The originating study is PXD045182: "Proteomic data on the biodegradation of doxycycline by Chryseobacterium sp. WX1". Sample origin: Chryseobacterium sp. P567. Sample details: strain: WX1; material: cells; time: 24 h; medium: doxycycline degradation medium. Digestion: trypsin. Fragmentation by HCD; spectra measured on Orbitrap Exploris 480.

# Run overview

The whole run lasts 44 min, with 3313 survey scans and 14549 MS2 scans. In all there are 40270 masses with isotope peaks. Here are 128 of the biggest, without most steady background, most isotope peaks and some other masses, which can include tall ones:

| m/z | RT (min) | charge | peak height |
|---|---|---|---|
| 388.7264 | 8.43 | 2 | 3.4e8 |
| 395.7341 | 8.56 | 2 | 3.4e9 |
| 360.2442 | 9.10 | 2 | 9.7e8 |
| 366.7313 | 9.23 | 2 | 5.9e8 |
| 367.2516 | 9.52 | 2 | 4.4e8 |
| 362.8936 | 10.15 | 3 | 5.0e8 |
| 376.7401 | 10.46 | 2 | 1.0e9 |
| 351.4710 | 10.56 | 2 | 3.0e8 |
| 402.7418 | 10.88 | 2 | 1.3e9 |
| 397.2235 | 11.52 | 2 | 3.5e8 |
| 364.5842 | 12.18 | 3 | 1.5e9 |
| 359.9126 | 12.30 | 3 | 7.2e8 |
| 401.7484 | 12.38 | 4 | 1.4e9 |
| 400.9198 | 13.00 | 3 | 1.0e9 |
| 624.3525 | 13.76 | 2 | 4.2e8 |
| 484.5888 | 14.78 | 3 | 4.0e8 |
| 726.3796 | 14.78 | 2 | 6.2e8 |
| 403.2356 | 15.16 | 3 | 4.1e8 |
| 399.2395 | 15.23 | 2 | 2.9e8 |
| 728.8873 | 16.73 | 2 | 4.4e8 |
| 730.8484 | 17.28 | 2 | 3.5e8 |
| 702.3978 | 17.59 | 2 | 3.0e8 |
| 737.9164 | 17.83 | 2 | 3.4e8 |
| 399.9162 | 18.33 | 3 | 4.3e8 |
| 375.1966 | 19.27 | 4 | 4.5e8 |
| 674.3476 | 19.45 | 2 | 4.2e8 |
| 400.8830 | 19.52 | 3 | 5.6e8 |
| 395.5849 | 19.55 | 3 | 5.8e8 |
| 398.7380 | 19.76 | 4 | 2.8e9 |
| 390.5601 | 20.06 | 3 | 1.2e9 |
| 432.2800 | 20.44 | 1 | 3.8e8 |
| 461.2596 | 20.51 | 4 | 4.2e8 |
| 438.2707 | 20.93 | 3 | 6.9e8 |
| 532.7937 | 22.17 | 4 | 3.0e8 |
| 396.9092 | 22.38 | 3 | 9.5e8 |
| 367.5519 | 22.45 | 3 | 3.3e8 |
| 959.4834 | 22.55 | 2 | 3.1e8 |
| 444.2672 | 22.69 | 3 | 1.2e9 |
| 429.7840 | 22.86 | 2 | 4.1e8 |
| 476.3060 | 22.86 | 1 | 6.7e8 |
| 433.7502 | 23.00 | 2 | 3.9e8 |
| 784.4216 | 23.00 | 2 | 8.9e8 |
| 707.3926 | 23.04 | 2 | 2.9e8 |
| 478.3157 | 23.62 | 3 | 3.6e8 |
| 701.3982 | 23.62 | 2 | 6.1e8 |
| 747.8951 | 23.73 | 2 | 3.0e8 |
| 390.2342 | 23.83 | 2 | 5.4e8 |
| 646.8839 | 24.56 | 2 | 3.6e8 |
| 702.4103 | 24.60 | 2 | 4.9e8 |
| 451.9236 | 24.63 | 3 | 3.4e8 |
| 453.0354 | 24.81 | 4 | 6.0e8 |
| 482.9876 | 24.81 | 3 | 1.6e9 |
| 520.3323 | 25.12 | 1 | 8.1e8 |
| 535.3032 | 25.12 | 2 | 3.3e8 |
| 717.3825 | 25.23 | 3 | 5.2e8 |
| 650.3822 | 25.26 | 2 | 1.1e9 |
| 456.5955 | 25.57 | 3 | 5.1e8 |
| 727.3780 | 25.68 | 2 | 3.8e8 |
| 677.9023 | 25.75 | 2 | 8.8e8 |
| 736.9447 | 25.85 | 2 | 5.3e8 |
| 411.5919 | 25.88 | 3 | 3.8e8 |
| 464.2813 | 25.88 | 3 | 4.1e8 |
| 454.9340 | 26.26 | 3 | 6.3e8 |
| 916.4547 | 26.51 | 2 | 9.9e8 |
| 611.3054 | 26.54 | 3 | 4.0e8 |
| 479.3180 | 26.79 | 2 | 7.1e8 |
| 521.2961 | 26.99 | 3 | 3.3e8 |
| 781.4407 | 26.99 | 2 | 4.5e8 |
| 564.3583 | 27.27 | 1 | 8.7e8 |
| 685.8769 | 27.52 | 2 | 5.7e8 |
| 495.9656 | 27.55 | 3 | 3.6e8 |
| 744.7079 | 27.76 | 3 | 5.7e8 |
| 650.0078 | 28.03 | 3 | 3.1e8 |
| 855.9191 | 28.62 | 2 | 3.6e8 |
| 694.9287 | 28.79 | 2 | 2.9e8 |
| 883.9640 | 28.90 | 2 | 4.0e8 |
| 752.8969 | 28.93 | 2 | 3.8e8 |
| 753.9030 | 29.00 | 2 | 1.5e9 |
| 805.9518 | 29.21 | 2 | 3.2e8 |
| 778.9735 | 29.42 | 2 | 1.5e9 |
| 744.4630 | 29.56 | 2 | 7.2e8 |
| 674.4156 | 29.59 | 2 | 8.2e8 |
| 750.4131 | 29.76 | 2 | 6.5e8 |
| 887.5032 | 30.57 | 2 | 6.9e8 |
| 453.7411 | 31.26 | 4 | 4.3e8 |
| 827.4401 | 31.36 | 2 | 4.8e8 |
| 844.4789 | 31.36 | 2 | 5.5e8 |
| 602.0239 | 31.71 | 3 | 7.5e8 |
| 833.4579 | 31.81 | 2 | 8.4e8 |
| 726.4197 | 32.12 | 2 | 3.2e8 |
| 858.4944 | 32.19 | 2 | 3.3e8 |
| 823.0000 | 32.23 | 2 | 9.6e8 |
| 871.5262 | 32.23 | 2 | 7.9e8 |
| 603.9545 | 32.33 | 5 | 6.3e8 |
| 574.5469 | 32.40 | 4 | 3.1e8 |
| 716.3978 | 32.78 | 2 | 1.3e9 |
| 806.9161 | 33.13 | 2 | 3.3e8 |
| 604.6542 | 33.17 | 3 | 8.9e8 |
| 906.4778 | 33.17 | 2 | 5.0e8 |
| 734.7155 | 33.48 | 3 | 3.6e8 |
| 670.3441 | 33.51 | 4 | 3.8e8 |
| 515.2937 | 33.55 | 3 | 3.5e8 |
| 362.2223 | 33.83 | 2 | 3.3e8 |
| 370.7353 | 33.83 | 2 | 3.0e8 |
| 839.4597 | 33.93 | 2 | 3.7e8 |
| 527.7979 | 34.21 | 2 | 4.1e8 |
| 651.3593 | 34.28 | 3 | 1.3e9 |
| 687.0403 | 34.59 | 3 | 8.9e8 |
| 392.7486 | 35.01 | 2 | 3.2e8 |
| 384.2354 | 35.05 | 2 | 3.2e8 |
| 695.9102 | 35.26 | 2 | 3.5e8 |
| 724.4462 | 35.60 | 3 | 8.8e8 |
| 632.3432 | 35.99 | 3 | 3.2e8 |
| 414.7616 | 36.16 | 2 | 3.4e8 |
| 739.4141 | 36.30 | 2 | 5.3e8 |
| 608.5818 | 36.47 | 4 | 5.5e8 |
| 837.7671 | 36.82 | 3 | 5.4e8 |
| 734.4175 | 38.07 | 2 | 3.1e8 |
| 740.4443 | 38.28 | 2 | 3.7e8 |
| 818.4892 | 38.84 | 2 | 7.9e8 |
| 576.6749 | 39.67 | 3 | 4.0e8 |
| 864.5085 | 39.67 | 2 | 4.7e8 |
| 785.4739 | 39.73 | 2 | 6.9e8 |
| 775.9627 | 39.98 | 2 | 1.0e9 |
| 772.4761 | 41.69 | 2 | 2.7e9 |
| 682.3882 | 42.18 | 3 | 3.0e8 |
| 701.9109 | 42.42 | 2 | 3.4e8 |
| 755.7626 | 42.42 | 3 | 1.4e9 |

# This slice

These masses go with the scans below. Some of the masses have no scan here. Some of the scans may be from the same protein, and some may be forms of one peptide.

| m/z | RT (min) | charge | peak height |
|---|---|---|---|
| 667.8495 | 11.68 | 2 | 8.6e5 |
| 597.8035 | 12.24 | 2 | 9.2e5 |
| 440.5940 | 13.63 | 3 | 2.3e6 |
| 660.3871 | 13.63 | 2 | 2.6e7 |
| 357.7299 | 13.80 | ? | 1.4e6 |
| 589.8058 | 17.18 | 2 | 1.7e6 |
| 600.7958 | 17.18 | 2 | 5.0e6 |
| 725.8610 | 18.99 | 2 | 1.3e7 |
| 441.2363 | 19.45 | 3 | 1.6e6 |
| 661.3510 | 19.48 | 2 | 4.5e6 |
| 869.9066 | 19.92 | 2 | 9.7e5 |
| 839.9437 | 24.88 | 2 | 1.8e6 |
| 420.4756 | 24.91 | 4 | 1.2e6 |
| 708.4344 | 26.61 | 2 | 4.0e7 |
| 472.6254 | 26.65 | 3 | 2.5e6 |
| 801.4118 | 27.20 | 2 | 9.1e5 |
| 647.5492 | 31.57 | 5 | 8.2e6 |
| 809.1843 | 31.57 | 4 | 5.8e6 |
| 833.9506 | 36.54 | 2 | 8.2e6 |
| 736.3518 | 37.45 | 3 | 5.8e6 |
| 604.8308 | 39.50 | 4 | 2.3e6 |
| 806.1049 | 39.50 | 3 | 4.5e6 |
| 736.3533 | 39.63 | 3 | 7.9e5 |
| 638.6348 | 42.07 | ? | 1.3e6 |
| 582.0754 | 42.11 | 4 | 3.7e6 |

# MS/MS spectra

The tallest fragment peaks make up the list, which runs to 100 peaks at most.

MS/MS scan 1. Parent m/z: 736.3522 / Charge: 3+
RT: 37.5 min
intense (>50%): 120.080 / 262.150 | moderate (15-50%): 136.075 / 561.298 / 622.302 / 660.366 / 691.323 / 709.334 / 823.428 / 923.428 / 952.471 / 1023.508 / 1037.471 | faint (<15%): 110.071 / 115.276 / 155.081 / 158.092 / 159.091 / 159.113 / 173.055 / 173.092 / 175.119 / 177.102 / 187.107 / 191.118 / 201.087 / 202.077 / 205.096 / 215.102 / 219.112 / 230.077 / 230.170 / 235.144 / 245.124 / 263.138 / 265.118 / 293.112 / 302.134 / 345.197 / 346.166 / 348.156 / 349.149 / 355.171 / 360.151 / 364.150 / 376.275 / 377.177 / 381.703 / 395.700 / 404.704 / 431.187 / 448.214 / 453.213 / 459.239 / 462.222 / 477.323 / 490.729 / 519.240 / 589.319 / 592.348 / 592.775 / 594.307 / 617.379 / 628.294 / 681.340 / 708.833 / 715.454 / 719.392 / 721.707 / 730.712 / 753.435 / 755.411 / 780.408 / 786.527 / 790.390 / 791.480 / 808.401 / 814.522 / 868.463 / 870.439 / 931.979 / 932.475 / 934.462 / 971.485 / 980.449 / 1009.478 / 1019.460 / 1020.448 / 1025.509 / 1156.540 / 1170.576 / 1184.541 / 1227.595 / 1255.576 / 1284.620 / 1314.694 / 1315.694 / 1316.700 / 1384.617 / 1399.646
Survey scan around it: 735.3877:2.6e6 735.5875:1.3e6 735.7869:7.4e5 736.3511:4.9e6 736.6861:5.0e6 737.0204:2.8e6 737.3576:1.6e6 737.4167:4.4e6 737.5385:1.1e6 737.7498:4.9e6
Proposed peptide: [+229.1629]-N[+0.9840]GGYSVDGGFAEYVIADSR [almost certain, 99%]
Protein: alcohol dehydrogenase (adhP, A0A411DJ47, Chryseobacterium indologenes)
Marked peaks: 120.080 = immonium F; 136.075 = immonium Y; 158.092 = y1-NH3; 159.113 = int. SV-CO; 173.055 = int. DG; 173.092 = int. AE-CO; 175.119 = y1; 177.102 = int. GF-CO; 187.107 = int. SV; 191.118 = int. FA-CO; 201.087 = int. AE; 205.096 = int. GF; 215.102 = int. VD; 219.112 = int. FA; 230.077 = int. DGG; 230.170 = tag ion; 235.144 = int. YV-CO; 245.124 = y2-NH3; 262.150 = y2; 263.138 = int. YV; 265.118 = int. EY-CO; 293.112 = int. EY; 302.134 = int. SVD; 345.197 = b1; 348.156 = int. FAE; 360.151 = y3-NH3; 364.150 = int. AEY; 377.177 = y3; 431.187 = y4-NH3; 448.214 = y4; 459.239 = b3; 561.298 = y5; 594.307 = a4; 622.302 = b4; 660.366 = y6; 681.340 = a5; 691.323 = b5-H2O; 709.334 = b5; 780.408 = a6; 790.390 = b6-H2O; 808.401 = b6; 823.428 = y7; 923.428 = b7; 934.462 = y8-H2O; 952.471 = y8; 980.449 = b8; 1009.478 = a9; 1019.460 = b9-H2O; 1020.448 = b9-NH3; 1023.508 = y9; 1037.471 = b9; 1156.540 = a10; 1170.576 = y10; 1184.541 = b10; 1227.595 = y11; 1255.576 = b11; 1284.620 = y12; 1384.617 = b12; 1399.646 = y13

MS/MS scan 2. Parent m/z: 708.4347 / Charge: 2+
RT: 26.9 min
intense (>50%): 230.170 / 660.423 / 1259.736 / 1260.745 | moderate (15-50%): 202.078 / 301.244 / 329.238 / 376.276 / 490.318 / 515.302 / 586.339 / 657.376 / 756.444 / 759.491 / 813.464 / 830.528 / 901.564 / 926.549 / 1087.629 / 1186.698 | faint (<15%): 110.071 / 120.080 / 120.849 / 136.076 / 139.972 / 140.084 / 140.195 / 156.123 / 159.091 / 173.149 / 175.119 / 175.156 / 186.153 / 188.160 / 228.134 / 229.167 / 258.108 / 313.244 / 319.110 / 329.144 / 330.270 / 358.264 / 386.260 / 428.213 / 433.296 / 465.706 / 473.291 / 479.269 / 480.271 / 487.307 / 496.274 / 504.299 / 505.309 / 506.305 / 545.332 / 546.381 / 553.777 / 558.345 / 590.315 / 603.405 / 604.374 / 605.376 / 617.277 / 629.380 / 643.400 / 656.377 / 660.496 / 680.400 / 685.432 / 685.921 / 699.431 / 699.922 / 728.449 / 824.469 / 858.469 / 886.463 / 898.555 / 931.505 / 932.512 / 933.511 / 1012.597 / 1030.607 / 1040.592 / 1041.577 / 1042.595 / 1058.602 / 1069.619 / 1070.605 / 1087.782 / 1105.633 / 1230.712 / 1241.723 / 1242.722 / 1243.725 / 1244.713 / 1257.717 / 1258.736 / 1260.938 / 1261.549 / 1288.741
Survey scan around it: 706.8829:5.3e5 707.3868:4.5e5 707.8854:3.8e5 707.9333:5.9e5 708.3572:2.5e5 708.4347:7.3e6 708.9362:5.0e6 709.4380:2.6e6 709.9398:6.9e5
Proposed peptide: [+229.1629]-VGEAAVGLNK[+229.1629] [almost certain, 99%]
Protein: Hemin ABC transporter substrate-binding protein (EU348_08890, A0A411DLP3, Chryseobacterium indologenes)
Marked peaks: 228.134 = int. LN; 230.170 = tag ion; 258.108 = int. GEA; 301.244 = a1; 329.144 = int. GEAA; 329.238 = b1; 358.264 = a2; 376.276 = y1; 386.260 = b2; 473.291 = y2-NH3; 487.307 = a3; 490.318 = y2; 515.302 = b3; 558.345 = a4; 586.339 = b4; 603.405 = y3; 629.380 = a5; 643.400 = y4-NH3; 657.376 = b5; 660.423 = y4; 699.431 = p-H2O++; 699.922 = p-NH3++; 728.449 = a6; 756.444 = b6; 759.491 = y5; 813.464 = b7; 830.528 = y6; 898.555 = a8; 901.564 = y7; 926.549 = b8; 1012.597 = y8-H2O; 1030.607 = y8; 1040.592 = b9; 1069.619 = y9-H2O; 1070.605 = y9-NH3; 1087.629 = y9

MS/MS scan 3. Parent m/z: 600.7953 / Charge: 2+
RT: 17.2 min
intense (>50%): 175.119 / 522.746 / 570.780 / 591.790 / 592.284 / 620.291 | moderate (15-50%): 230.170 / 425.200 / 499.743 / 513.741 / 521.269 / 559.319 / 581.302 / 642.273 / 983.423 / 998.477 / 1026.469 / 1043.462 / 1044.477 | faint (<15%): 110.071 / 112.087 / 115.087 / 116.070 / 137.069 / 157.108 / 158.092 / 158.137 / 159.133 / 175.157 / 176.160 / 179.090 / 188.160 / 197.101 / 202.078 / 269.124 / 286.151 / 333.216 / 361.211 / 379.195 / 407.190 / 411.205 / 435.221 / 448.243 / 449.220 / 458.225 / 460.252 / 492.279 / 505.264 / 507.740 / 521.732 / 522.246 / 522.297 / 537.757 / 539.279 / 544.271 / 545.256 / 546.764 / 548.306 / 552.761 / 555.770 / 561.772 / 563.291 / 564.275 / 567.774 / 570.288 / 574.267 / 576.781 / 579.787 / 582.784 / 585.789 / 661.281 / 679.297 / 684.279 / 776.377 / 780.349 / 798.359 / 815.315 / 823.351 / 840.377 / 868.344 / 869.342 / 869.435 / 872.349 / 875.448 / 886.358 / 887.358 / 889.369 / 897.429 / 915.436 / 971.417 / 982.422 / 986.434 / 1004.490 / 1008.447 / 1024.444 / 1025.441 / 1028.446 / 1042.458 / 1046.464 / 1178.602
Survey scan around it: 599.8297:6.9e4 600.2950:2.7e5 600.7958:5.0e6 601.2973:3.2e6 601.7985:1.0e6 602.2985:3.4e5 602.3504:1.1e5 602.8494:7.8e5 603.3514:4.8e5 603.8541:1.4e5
Proposed peptide: [+229.1629]-MSGDVGVER with a sodium ion in place of a proton (+21.982 Da) (unlocalised) [highly likely, 90%]
Protein: Large ribosomal subunit protein bL19 (rplS, A0A1Z3VXZ7, Chryseobacterium indologenes)
Marked peaks: 112.087 = immonium R-NH3; 157.108 = y1-H2O; 158.092 = y1-NH3; 175.119 = y1; 230.170 = tag ion; 286.151 = y2-H2O; 333.216 = a1; 361.211 = b1; 448.243 = b2; 460.252 = y4; 505.264 = b3; 559.319 = y5; 591.790 = p-H2O++; 592.284 = p-NH3++; 642.273 = b4; 679.297 = y6-NH3; 780.349 = b6-H2O; 798.359 = b6; 823.351 = y8-NH3; 840.377 = y8; 869.435 = a7; 897.429 = b7; 998.477 = a8; 1026.469 = b8

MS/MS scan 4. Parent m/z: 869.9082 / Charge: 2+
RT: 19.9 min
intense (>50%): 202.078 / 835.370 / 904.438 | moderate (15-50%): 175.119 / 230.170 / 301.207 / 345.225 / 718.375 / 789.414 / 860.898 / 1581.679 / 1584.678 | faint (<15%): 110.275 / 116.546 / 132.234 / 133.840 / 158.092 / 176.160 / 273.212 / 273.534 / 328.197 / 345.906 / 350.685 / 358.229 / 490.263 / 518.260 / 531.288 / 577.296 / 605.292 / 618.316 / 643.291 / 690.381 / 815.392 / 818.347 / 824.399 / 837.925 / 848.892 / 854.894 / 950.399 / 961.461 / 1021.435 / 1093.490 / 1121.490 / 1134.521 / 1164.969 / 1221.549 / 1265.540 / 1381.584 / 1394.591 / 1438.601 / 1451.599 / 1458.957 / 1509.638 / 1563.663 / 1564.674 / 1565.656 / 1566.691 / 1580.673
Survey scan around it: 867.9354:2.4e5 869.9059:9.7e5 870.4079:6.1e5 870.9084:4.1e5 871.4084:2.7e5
Proposed peptide: [+229.1629]-AGC[+57.0215]SLADGC[+57.0215]SGEGLR [almost certain, 99%]
Protein: Quinolinate synthase (nadA, A0A3G5Z0E3, Chryseobacterium indologenes)
Marked peaks: 158.092 = y1-NH3; 175.119 = y1; 230.170 = tag ion; 273.212 = a1; 301.207 = b1; 328.197 = y3-NH3; 345.225 = y3; 358.229 = b2; 490.263 = a3; 518.260 = b3; 531.288 = y5; 577.296 = a4; 605.292 = b4; 618.316 = y6; 690.381 = a5; 718.375 = b5; 789.414 = b6; 818.347 = y8-NH3; 835.370 = y8; 860.898 = p-H2O++; 904.438 = b7; 950.399 = y9; 961.461 = b8; 1021.435 = y10; 1093.490 = a9; 1121.490 = b9; 1134.521 = y11; 1221.549 = y12; 1265.540 = b11; 1381.584 = y13; 1394.591 = b12; 1438.601 = y14; 1451.599 = b13

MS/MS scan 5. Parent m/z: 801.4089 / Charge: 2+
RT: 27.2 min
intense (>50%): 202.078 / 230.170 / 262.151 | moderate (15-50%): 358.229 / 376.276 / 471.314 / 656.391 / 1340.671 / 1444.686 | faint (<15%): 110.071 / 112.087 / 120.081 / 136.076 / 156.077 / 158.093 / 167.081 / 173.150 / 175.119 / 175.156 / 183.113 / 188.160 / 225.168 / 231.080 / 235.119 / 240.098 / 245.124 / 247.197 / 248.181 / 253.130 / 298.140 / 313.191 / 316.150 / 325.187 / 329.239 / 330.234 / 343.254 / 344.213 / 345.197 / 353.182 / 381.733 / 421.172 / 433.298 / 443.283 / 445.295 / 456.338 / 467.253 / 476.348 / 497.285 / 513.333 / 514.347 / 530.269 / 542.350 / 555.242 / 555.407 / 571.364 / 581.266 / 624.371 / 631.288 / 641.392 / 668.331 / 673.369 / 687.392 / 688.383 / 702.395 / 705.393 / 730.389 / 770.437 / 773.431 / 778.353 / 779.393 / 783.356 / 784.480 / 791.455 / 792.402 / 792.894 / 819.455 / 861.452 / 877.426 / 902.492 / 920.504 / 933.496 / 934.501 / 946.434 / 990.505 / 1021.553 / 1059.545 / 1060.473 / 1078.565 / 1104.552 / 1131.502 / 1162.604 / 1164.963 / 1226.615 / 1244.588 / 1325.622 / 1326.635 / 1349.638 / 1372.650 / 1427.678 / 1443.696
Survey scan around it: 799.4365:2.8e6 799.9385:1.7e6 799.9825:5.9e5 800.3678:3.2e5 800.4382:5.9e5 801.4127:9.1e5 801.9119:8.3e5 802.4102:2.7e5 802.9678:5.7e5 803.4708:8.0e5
Proposed peptide: [+229.1629]-QLANYTTGFDSR [almost certain, 99%]
Protein: Cell division protein FtsA (ftsA, A0A411DSB3, Chryseobacterium indologenes)
Marked peaks: 112.087 = immonium R-NH3; 120.081 = immonium F; 136.076 = immonium Y; 158.093 = y1-NH3; 175.119 = y1; 230.170 = tag ion; 245.124 = y2-NH3; 262.151 = y2; 330.234 = a1; 358.229 = b1; 421.172 = int. TGFD; 471.314 = b2; 514.347 = a3; 542.350 = b3; 581.266 = y5; 656.391 = b4; 783.356 = y7; 791.455 = a5; 792.402 = p-H2O++; 792.894 = p-NH3++; 819.455 = b5; 902.492 = b6-H2O; 920.504 = b6; 946.434 = y8; 1021.553 = b7; 1060.473 = y9; 1078.565 = b8; 1131.502 = y10; 1244.588 = y11; 1340.671 = b10

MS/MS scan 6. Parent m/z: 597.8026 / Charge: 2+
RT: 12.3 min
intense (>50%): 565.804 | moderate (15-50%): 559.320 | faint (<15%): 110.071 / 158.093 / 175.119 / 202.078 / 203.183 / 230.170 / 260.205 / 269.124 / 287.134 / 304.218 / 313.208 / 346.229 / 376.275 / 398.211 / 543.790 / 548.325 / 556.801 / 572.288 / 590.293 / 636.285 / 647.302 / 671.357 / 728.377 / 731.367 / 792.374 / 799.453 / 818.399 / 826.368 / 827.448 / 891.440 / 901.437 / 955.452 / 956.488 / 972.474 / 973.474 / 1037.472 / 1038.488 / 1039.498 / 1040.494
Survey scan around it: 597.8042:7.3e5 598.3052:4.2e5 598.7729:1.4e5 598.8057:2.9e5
Against scan 3, the neutral mass is about 5.99 Da lighter. Recurring here: scan 3's y1 and y5. Moved by the same mass: scan 3's b4 to 636.285, b6 to 792.374, b7 to 891.440.
Proposed peptide: [+229.1629]-M[+15.9949]SGDVGVER [highly likely, 95%]
Protein: Large ribosomal subunit protein bL19 (rplS, A0A1Z3VXZ7, Chryseobacterium indologenes)
Marked peaks: 158.093 = y1-NH3; 175.119 = y1; 230.170 = tag ion; 287.134 = y2-NH3; 559.320 = y5; 565.804 = p-CH4SO++; 572.288 = b4-CH4SO; 636.285 = b4; 671.357 = b5-CH4SO; 728.377 = b6-CH4SO; 731.367 = y7; 792.374 = b6; 818.399 = y8; 827.448 = b7-CH4SO; 891.440 = b7; 956.488 = b8-CH4SO

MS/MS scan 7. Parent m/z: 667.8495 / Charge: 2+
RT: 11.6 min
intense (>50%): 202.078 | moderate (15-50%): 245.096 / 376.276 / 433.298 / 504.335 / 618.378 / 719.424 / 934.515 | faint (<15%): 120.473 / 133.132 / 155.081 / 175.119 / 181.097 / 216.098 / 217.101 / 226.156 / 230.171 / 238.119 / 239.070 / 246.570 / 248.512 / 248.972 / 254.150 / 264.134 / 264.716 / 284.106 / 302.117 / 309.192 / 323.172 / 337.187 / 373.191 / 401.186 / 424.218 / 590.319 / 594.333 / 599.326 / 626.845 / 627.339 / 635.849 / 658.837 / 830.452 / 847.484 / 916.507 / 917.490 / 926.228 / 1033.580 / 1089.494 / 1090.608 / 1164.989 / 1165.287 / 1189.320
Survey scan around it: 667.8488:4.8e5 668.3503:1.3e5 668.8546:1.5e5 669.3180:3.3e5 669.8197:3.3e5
Proposed peptide: M[+15.9949]PGVSQTNAGK[+229.1629] [highly likely, 95%]
Protein: Hemin ABC transporter substrate-binding protein (EU348_08890, A0A411DLP3, Chryseobacterium indologenes)
Marked peaks: 155.081 = int. PG; 181.097 = b2-CH4SO; 216.098 = int. SQ; 217.101 = a2; 230.171 = tag ion; 238.119 = b3-CH4SO; 245.096 = b2; 254.150 = int. PGV; 284.106 = b3-H2O; 302.117 = b3; 337.187 = b4-CH4SO; 373.191 = a4; 376.276 = y1; 401.186 = b4; 424.218 = b5-CH4SO; 433.298 = y2; 504.335 = y3; 594.333 = y10++; 618.378 = y4; 635.849 = p-CH4SO++; 719.424 = y5; 830.452 = y6-NH3; 847.484 = y6; 916.507 = y7-H2O; 917.490 = y7-NH3; 934.515 = y7; 1033.580 = y8; 1090.608 = y9

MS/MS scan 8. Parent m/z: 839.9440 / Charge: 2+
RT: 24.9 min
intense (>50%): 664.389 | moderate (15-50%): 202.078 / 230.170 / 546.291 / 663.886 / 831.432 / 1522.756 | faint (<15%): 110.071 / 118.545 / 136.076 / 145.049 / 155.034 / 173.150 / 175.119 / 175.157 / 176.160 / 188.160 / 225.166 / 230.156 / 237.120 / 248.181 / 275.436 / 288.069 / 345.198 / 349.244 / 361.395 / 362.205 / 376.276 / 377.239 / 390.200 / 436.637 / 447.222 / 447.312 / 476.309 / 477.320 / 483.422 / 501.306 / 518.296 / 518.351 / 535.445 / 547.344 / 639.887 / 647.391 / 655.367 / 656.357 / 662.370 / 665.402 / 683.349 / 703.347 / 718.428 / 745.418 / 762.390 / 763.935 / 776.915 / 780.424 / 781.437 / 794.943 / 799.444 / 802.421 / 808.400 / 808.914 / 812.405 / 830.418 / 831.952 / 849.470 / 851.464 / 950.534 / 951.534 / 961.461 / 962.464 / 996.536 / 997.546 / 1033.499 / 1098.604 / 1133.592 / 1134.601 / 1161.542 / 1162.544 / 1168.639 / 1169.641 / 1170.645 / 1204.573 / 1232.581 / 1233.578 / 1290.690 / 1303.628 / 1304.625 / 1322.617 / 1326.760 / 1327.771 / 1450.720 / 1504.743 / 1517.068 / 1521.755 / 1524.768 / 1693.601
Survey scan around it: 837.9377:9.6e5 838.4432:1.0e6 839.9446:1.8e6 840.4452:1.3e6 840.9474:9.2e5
Proposed peptide: [+229.1629]-C[+57.0215]GVHFMAEAAK[+229.1629] [almost certain, 99%]
Protein: Quinolinate synthase (nadA, A0A3G5Z0E3, Chryseobacterium indologenes)
Marked peaks: 110.071 = immonium H; 230.170 = tag ion; 362.205 = a1; 376.276 = y1; 390.200 = b1; 447.222 = b2; 447.312 = y2; 518.296 = a3; 518.351 = y3; 546.291 = b3; 647.391 = y4; 683.349 = b4; 718.428 = y5; 802.421 = a5; 812.405 = b5-H2O; 830.418 = b5; 831.432 = p-NH3++; 849.470 = y6; 961.461 = b6; 996.536 = y7; 997.546 = y7 M+1; 1133.592 = y8; 1161.542 = b8; 1204.573 = a9; 1232.581 = b9; 1233.578 = b9 M+1; 1303.628 = b10; 1304.625 = b10 M+1

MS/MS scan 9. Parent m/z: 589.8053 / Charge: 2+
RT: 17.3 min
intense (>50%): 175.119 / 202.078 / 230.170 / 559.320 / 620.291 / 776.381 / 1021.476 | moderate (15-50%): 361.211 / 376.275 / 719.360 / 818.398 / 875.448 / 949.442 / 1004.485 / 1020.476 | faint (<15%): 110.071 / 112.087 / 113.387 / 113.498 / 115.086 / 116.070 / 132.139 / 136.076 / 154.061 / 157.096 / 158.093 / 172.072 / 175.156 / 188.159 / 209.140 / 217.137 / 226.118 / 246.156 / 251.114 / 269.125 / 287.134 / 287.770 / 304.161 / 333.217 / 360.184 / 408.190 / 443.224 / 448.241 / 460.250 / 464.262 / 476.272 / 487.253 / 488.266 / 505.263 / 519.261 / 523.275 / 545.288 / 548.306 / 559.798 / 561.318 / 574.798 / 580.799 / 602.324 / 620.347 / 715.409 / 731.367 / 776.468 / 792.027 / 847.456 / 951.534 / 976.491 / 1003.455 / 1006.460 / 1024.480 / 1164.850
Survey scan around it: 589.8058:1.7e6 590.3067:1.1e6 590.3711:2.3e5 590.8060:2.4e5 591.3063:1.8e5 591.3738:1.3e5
Against scan 6, this peptide measures about 15.99 Da lighter. Shared peaks include that scan's y1, y5, y7 and y8. Moved by the same mass: scan 6's b4 to 620.291, b6 to 776.381, b7 to 875.448.
Proposed peptide: [+229.1629]-MSGDVGVER [almost certain, 98%]
Protein: Large ribosomal subunit protein bL19 (rplS, A0A1Z3VXZ7, Chryseobacterium indologenes)
Marked peaks: 112.087 = immonium R-NH3; 157.096 = int. VG; 158.093 = y1-NH3; 175.119 = y1; 230.170 = tag ion; 287.134 = y2-NH3; 304.161 = y2; 333.217 = a1; 361.211 = b1; 443.224 = y4-NH3; 448.241 = b2; 460.250 = y4; 487.253 = b3-H2O; 505.263 = b3; 559.320 = y5; 580.799 = p-H2O++; 620.291 = b4; 719.360 = b5; 731.367 = y7; 776.381 = b6; 818.398 = y8; 847.456 = a7; 875.448 = b7; 976.491 = a8; 1004.485 = b8

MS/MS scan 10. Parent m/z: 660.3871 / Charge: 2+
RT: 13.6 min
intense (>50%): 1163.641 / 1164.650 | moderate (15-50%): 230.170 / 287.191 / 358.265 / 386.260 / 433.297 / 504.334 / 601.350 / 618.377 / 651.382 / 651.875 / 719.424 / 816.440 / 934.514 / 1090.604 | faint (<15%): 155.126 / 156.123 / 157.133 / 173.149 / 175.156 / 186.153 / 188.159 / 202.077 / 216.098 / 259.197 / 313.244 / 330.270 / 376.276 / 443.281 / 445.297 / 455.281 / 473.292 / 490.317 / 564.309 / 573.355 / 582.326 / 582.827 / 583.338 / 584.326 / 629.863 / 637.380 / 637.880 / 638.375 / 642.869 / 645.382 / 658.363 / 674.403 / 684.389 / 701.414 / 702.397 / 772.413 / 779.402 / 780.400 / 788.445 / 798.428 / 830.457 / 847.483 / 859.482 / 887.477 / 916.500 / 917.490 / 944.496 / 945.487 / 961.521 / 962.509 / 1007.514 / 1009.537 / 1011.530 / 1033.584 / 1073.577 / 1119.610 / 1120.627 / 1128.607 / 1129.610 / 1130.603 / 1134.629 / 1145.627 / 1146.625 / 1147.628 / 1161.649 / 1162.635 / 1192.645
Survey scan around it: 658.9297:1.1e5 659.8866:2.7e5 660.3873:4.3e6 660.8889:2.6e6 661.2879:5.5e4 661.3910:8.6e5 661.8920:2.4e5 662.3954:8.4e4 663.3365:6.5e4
Relative to scan 7, this peptide measures about 14.92 Da lighter. The peaks in common include that scan's y1, y2, y3, y4, y5, y6, y7 and y8. Moved by the same mass: scan 7's b3 to 287.191 (b1 here), b4 to 386.260 (b2 here).
Proposed peptide: [+229.1629]-GVSQTNAGK[+229.1629] [almost certain, 99%]
Protein: Hemin ABC transporter substrate-binding protein (EU348_08890, A0A411DLP3, Chryseobacterium indologenes)
Marked peaks: 216.098 = int. SQ; 230.170 = tag ion; 259.197 = a1; 287.191 = b1; 358.265 = a2; 376.276 = y1; 386.260 = b2; 433.297 = y2; 445.297 = a3; 455.281 = b3-H2O; 473.292 = b3; 504.334 = y3; 573.355 = a4; 583.338 = b4-H2O; 584.326 = b4-NH3; 601.350 = b4; 618.377 = y4; 651.382 = p-H2O++; 651.875 = p-NH3++; 674.403 = a5; 684.389 = b5-H2O; 701.414 = y5-H2O; 702.397 = b5; 719.424 = y5; 788.445 = a6; 798.428 = b6-H2O; 816.440 = b6; 830.457 = y6-NH3; 847.483 = y6; 859.482 = a7; 887.477 = b7; 916.500 = y7-H2O; 917.490 = y7-NH3; 934.514 = y7; 944.496 = b8; 1033.584 = y8

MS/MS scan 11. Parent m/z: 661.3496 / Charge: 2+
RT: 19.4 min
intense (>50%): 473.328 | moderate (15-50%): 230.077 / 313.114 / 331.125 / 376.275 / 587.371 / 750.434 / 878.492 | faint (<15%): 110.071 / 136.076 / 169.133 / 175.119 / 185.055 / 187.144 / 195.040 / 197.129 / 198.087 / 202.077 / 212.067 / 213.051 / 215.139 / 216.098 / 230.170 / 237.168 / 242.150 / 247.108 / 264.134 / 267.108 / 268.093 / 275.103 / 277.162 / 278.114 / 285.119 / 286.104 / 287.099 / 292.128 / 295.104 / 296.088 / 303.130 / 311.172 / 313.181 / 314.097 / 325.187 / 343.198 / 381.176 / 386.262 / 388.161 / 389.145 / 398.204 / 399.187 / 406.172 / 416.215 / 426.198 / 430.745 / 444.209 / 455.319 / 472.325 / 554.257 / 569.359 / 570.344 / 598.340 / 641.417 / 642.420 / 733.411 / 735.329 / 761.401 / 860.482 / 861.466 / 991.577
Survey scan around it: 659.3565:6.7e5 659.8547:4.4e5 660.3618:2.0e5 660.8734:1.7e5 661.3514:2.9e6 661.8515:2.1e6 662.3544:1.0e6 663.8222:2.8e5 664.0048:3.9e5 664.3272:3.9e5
Proposed peptide: DNTLQYNPK[+229.1629] [almost certain, 99%]
Protein: M13 family peptidase (EU348_16580, A0A411DQR6, Chryseobacterium indologenes)
Marked peaks: 136.076 = immonium Y; 187.144 = int. TL-CO; 197.129 = int. TL-H2O; 198.087 = int. NT-H2O; 212.067 = b2-H2O; 213.051 = b2-NH3; 215.139 = int. TL; 216.098 = int. NT; 230.077 = b2; 230.170 = tag ion; 242.150 = int. LQ; 264.134 = int. QY-CO; 278.114 = int. YN; 292.128 = int. QY; 303.130 = a3; 313.114 = b3-H2O; 314.097 = b3-NH3; 325.187 = int. TLQ-H2O; 331.125 = b3; 343.198 = int. TLQ; 376.275 = y1; 406.172 = int. QYN; 416.215 = a4; 426.198 = b4-H2O; 444.209 = b4; 455.319 = y2-H2O; 473.328 = y2; 554.257 = b5-H2O; 569.359 = y3-H2O; 570.344 = y3-NH3; 587.371 = y3; 733.411 = y4-NH3; 735.329 = b6; 750.434 = y4; 861.466 = y5-NH3; 878.492 = y5; 991.577 = y6

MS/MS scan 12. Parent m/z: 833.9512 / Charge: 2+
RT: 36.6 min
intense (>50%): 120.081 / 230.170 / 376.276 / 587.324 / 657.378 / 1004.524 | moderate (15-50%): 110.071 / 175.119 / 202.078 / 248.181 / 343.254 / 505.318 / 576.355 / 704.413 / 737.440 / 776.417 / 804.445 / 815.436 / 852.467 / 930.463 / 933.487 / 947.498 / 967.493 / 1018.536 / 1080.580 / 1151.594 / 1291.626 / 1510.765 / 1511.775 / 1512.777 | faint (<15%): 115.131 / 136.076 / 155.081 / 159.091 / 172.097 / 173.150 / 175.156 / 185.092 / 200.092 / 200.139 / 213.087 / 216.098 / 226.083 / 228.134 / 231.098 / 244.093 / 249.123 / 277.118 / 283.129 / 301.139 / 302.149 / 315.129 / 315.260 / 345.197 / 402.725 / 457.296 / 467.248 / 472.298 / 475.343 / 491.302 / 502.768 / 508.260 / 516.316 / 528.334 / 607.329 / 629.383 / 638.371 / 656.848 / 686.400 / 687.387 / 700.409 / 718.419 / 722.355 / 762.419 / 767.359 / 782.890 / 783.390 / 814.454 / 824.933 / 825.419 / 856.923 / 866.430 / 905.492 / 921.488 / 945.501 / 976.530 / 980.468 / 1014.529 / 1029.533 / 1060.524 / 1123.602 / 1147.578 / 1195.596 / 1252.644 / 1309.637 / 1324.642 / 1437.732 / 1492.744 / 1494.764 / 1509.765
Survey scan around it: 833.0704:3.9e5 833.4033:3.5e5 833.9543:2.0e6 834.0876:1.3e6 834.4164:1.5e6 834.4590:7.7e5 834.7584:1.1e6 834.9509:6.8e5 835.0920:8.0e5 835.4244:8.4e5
Proposed peptide: [+229.1629]-LEDIN[+0.9840]DVFDK[+229.1629] [almost certain, 99%]
Protein: alcohol dehydrogenase (adhP, A0A411DJ47, Chryseobacterium indologenes)
Marked peaks: 120.081 = immonium F; 230.170 = tag ion; 315.260 = a1; 343.254 = b1; 376.276 = y1; 472.298 = b2; 491.302 = y2; 587.324 = b3; 638.371 = y3; 700.409 = b4; 737.440 = y4; 815.436 = b5; 852.467 = y5; 930.463 = b6; 967.493 = y6; 1029.533 = b7; 1080.580 = y7; 1195.596 = y8; 1291.626 = b9; 1324.642 = y9

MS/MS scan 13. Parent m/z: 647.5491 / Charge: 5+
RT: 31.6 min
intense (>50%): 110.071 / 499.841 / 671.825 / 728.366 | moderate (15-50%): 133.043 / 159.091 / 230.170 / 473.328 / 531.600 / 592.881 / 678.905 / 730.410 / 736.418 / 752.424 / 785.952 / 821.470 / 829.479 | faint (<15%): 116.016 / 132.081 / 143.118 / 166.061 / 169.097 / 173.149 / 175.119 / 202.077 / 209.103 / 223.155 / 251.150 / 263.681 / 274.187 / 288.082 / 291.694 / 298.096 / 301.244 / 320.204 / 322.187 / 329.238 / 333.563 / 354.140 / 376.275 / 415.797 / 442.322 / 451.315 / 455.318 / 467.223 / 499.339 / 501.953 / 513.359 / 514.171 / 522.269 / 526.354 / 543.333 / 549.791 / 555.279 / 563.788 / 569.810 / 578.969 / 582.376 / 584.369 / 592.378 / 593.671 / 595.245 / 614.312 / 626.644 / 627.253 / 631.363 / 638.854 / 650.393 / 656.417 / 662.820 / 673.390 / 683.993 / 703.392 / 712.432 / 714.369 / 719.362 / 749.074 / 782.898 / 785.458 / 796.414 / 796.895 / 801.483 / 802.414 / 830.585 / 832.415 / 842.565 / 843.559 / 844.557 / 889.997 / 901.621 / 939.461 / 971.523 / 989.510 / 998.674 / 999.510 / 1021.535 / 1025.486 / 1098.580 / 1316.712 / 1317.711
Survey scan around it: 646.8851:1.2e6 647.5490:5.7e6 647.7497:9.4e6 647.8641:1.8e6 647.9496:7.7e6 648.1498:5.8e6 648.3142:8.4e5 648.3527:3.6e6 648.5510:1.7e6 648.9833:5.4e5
Proposed peptide: [+229.1629]-VIAC[+57.0215]GVC[+57.0215]HTDLHAVDGDWPAK[+229.1629]PK[+229.1629] [almost certain, 99%]
Protein: alcohol dehydrogenase (adhP, A0A411DJ47, Chryseobacterium indologenes)
Marked peaks: 110.071 = immonium H; 133.043 = immonium C(cam); 159.091 = immonium W; 169.097 = int. PA; 209.103 = int. HA; 223.155 = int. LH-CO; 230.170 = tag ion; 251.150 = int. LH; 288.082 = int. DGD; 298.096 = int. C[+57.0215]H; 301.244 = a1; 322.187 = int. LHA; 329.238 = b1; 333.563 = y5+++; 354.140 = int. HTD; 376.275 = y1; 415.797 = y3++; 442.322 = b2; 451.315 = y4++; 455.318 = y2-H2O; 467.223 = int. HTDL; 473.328 = y2; 499.841 = y5++; 513.359 = b3; 514.171 = int. C[+57.0215]HTD; 526.354 = int. PAK[+229.1629]; 531.600 = b12+++; 555.279 = b13+++; 563.788 = b8++; 584.369 = y6-NH3++; 592.881 = y6++; 593.671 = y12+++; 614.312 = b9++; 626.644 = b15+++; 631.363 = y13+++; 650.393 = y7++; 662.820 = b10-H2O++; 671.825 = b10++; 673.390 = b4; 678.905 = y8++; 683.993 = b17+++; 703.392 = y15+++; 712.432 = int. WPAK[+229.1629]; 719.362 = b11-H2O++; 728.366 = b11++; 730.410 = b5; 736.418 = y9++; 749.074 = y16+++; 785.952 = y10++; 796.895 = b12++; 801.483 = a6; 802.414 = y17+++; 821.470 = y11++; 829.479 = b6; 830.585 = y3; 832.415 = b13++; 889.997 = y12++; 901.621 = y4; 939.461 = b15++; 989.510 = b7; 998.674 = y5; 1025.486 = b17++

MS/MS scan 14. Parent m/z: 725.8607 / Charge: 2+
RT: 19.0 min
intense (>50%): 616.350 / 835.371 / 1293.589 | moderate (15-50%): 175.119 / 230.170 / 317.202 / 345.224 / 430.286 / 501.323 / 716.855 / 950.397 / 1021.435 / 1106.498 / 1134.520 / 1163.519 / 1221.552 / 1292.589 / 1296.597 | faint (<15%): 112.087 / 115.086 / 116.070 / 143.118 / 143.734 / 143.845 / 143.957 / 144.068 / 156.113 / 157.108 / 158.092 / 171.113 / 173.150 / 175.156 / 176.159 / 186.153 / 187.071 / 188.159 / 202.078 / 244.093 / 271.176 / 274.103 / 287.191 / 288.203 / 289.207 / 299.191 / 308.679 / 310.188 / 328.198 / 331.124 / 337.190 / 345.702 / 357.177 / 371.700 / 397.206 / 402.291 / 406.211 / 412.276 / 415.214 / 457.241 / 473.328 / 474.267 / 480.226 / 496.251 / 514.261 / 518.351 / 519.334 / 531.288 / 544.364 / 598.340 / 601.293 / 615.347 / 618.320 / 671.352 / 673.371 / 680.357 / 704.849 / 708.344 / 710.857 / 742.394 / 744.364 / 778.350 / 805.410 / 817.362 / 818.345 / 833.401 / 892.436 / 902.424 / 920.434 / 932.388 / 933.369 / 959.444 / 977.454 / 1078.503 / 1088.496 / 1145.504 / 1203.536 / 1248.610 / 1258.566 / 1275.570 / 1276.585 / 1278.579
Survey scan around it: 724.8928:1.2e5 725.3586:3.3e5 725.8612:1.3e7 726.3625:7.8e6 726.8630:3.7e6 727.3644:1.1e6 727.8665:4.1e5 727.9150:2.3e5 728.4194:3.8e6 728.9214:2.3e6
Relative to scan 4, the neutral mass is about 288.10 Da lighter. Shared peaks include that scan's y1, y3, y5, y6, y8, y9, y10 and y11. Shifted by that mass: scan 4's b4 to 317.202 (b1 here), b5 to 430.286 (b2 here), b6 to 501.323 (b3 here), b7 to 616.350 (b4 here), b8 to 673.371 (b5 here).
Proposed peptide: [+229.1629]-SLADGC[+57.0215]SGEGLR [almost certain, 99%]
Protein: Quinolinate synthase (nadA, A0A3G5Z0E3, Chryseobacterium indologenes)
Marked peaks: 112.087 = immonium R-NH3; 143.118 = int. GL-CO; 157.108 = y1-H2O; 158.092 = y1-NH3; 171.113 = int. GL; 175.119 = y1; 187.071 = int. AD; 230.170 = tag ion; 244.093 = int. ADG; 271.176 = y2-NH3; 274.103 = int. SGE; 288.203 = y2; 289.207 = a1; 317.202 = b1; 328.198 = y3-NH3; 331.124 = int. SGEG; 345.224 = y3; 357.177 = int. LADG; 402.291 = a2; 412.276 = b2-H2O; 430.286 = b2; 457.241 = y4-NH3; 473.328 = a3; 474.267 = y4; 501.323 = b3; 514.261 = y5-NH3; 531.288 = y5; 598.340 = b4-H2O; 601.293 = y6-NH3; 616.350 = b4; 618.320 = y6; 673.371 = b5; 716.855 = p-H2O++; 778.350 = y7; 805.410 = a6; 817.362 = y8-H2O; 818.345 = y8-NH3; 833.401 = b6; 835.371 = y8; 892.436 = a7; 902.424 = b7-H2O; 920.434 = b7; 932.388 = y9-H2O; 933.369 = y9-NH3; 950.397 = y9; 959.444 = b8-H2O; 977.454 = b8; 1021.435 = y10; 1078.503 = a9; 1088.496 = b9-H2O; 1106.498 = b9; 1134.520 = y11; 1145.504 = b10-H2O; 1163.519 = b10

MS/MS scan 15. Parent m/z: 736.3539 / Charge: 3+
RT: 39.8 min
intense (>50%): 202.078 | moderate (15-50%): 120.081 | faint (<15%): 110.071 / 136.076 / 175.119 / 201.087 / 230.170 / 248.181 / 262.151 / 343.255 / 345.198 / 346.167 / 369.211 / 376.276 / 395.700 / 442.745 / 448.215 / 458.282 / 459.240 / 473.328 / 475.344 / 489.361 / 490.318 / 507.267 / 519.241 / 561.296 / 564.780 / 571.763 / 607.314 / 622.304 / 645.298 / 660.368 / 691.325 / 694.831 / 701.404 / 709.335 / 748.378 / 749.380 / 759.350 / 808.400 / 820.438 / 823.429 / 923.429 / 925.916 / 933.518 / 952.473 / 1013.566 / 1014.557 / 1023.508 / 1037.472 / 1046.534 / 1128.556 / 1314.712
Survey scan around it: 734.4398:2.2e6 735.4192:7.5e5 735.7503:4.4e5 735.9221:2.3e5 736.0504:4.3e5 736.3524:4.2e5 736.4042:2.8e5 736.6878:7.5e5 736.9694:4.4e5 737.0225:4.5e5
The same precursor as scan 1, but 2 min later. Recurring here: scan 1's y1, y2, y4, y5, y6, y7, y8 and y9.
Proposed peptide: [+229.1629]-N[+0.9840]GGYSVDGGFAEYVIADSR [almost certain, 99%]
Protein: alcohol dehydrogenase (adhP, A0A411DJ47, Chryseobacterium indologenes)
Marked peaks: 120.081 = immonium F; 136.076 = immonium Y; 175.119 = y1; 230.170 = tag ion; 262.151 = y2; 345.198 = b1; 448.215 = y4; 459.240 = b3; 561.296 = y5; 622.304 = b4; 660.368 = y6; 691.325 = b5-H2O; 709.335 = b5; 808.400 = b6; 823.429 = y7; 923.429 = b7; 952.473 = y8; 1023.508 = y9; 1037.472 = b9

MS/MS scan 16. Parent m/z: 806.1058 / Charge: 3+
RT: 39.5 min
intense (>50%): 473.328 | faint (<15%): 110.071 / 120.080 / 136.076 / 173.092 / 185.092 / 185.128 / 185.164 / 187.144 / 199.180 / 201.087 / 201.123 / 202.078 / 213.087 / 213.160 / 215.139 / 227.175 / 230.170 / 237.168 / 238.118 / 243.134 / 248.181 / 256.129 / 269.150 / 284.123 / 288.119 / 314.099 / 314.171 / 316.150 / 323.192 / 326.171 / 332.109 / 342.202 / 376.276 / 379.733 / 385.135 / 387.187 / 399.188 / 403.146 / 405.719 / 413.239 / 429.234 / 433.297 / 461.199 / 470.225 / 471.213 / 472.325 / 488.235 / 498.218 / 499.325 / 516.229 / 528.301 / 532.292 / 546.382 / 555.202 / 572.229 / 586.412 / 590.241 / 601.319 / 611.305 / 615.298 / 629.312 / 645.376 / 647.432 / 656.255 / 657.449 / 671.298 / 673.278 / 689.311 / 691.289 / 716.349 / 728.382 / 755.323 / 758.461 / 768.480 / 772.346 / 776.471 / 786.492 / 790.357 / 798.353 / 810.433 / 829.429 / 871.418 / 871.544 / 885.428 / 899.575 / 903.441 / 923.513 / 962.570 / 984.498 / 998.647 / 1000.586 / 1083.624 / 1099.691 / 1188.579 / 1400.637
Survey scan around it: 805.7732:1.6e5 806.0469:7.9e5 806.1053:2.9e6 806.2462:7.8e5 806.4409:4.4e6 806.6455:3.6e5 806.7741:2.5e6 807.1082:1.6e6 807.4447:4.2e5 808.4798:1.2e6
Proposed peptide: AESDIIVTSSNAETVIEALPK[+229.1629] [almost certain, 99%]
Protein: Quinolinate synthase (nadA, A0A3G5Z0E3, Chryseobacterium indologenes)
Marked peaks: 173.092 = a2; 185.128 = int. AL; 185.164 = int. IV-CO; 199.180 = int. II-CO; 201.087 = b2; 201.123 = int. VT; 213.160 = int. IV; 215.139 = int. IE-CO; 227.175 = int. II; 230.170 = tag ion; 237.168 = y2++; 243.134 = int. IE; 288.119 = b3; 314.099 = int. ESD-H2O; 314.171 = int. IEA; 316.150 = int. SDI; 332.109 = int. ESD; 342.202 = int. DII; 376.276 = y1; 385.135 = b4-H2O; 403.146 = b4; 413.239 = int. VIEA; 429.234 = int. SDII; 473.328 = y2; 488.235 = a5; 498.218 = b5-H2O; 516.229 = b5; 586.412 = y3; 601.319 = a6; 611.305 = b6-H2O; 629.312 = b6; 657.449 = y4; 728.382 = b7; 768.480 = y5-H2O; 786.492 = y5; 829.429 = b8; 899.575 = y6; 998.647 = y7; 1099.691 = y8; 1188.579 = b12

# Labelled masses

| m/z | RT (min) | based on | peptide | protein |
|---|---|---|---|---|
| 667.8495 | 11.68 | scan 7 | M[+15.9949]PGVSQTNAGK[+229.1629] | Hemin ABC transporter substrate-binding protein (A0A411DLP3) |
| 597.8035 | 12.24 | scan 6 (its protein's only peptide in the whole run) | [+229.1629]-M[+15.9949]SGDVGVER | rplS (rests on one peptide) |
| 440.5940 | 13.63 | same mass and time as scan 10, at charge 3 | [+229.1629]-GVSQTNAGK[+229.1629] | Hemin ABC transporter substrate-binding protein (A0A411DLP3) |
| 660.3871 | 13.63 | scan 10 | [+229.1629]-GVSQTNAGK[+229.1629] | Hemin ABC transporter substrate-binding protein (A0A411DLP3) |
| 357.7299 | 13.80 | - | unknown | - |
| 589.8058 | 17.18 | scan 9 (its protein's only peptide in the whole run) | [+229.1629]-MSGDVGVER | rplS (rests on one peptide) |
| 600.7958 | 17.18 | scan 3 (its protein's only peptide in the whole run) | [+229.1629]-MSGDVGVER with a sodium ion in place of a proton (+21.982 Da) (unlocalised) | rplS (rests on one peptide) |
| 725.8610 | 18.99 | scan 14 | [+229.1629]-SLADGC[+57.0215]SGEGLR | nadA |
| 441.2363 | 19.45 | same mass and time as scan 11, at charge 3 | DNTLQYNPK[+229.1629] | M13 family peptidase (A0A411DQR6) |
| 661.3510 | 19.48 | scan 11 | DNTLQYNPK[+229.1629] | M13 family peptidase (A0A411DQR6) |
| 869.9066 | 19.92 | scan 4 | [+229.1629]-AGC[+57.0215]SLADGC[+57.0215]SGEGLR | nadA |
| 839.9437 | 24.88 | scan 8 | [+229.1629]-C[+57.0215]GVHFMAEAAK[+229.1629] | nadA |
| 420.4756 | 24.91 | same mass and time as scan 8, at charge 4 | [+229.1629]-C[+57.0215]GVHFMAEAAK[+229.1629] | nadA |
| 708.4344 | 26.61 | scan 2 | [+229.1629]-VGEAAVGLNK[+229.1629] | Hemin ABC transporter substrate-binding protein (A0A411DLP3) |
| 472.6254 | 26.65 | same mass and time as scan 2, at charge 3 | [+229.1629]-VGEAAVGLNK[+229.1629] | Hemin ABC transporter substrate-binding protein (A0A411DLP3) |
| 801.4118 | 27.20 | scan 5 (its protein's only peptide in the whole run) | [+229.1629]-QLANYTTGFDSR | ftsA (rests on one peptide) |
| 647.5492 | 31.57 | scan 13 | [+229.1629]-VIAC[+57.0215]GVC[+57.0215]HTDLHAVDGDWPAK[+229.1629]PK[+229.1629] | adhP |
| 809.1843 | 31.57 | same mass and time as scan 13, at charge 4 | [+229.1629]-VIAC[+57.0215]GVC[+57.0215]HTDLHAVDGDWPAK[+229.1629]PK[+229.1629] | adhP |
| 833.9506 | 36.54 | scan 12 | [+229.1629]-LEDIN[+0.9840]DVFDK[+229.1629] | adhP |
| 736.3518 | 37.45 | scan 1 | [+229.1629]-N[+0.9840]GGYSVDGGFAEYVIADSR | adhP |
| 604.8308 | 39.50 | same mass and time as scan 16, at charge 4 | AESDIIVTSSNAETVIEALPK[+229.1629] | nadA |
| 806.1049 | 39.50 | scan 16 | AESDIIVTSSNAETVIEALPK[+229.1629] | nadA |
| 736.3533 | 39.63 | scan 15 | [+229.1629]-N[+0.9840]GGYSVDGGFAEYVIADSR | adhP |
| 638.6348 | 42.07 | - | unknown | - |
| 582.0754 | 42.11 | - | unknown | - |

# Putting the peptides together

- Scans 1, 12, 13 and 15: 3 peptides of alcohol dehydrogenase (adhP, A0A411DJ47, Chryseobacterium indologenes). These scans cover residues 37-59, 115-133 and 317-326 of its 344 residues.
- Scans 2, 7 and 10: 3 peptides of Hemin ABC transporter substrate-binding protein (EU348_08890, A0A411DLP3, Chryseobacterium indologenes). These scans cover residues 247-257 and 276-285 of its 292 residues.
- Scans 4, 8, 14 and 16: 4 peptides of Quinolinate synthase (nadA, A0A3G5Z0E3, Chryseobacterium indologenes). These scans cover residues 85-95, 110-124 and 147-167 of its 339 residues.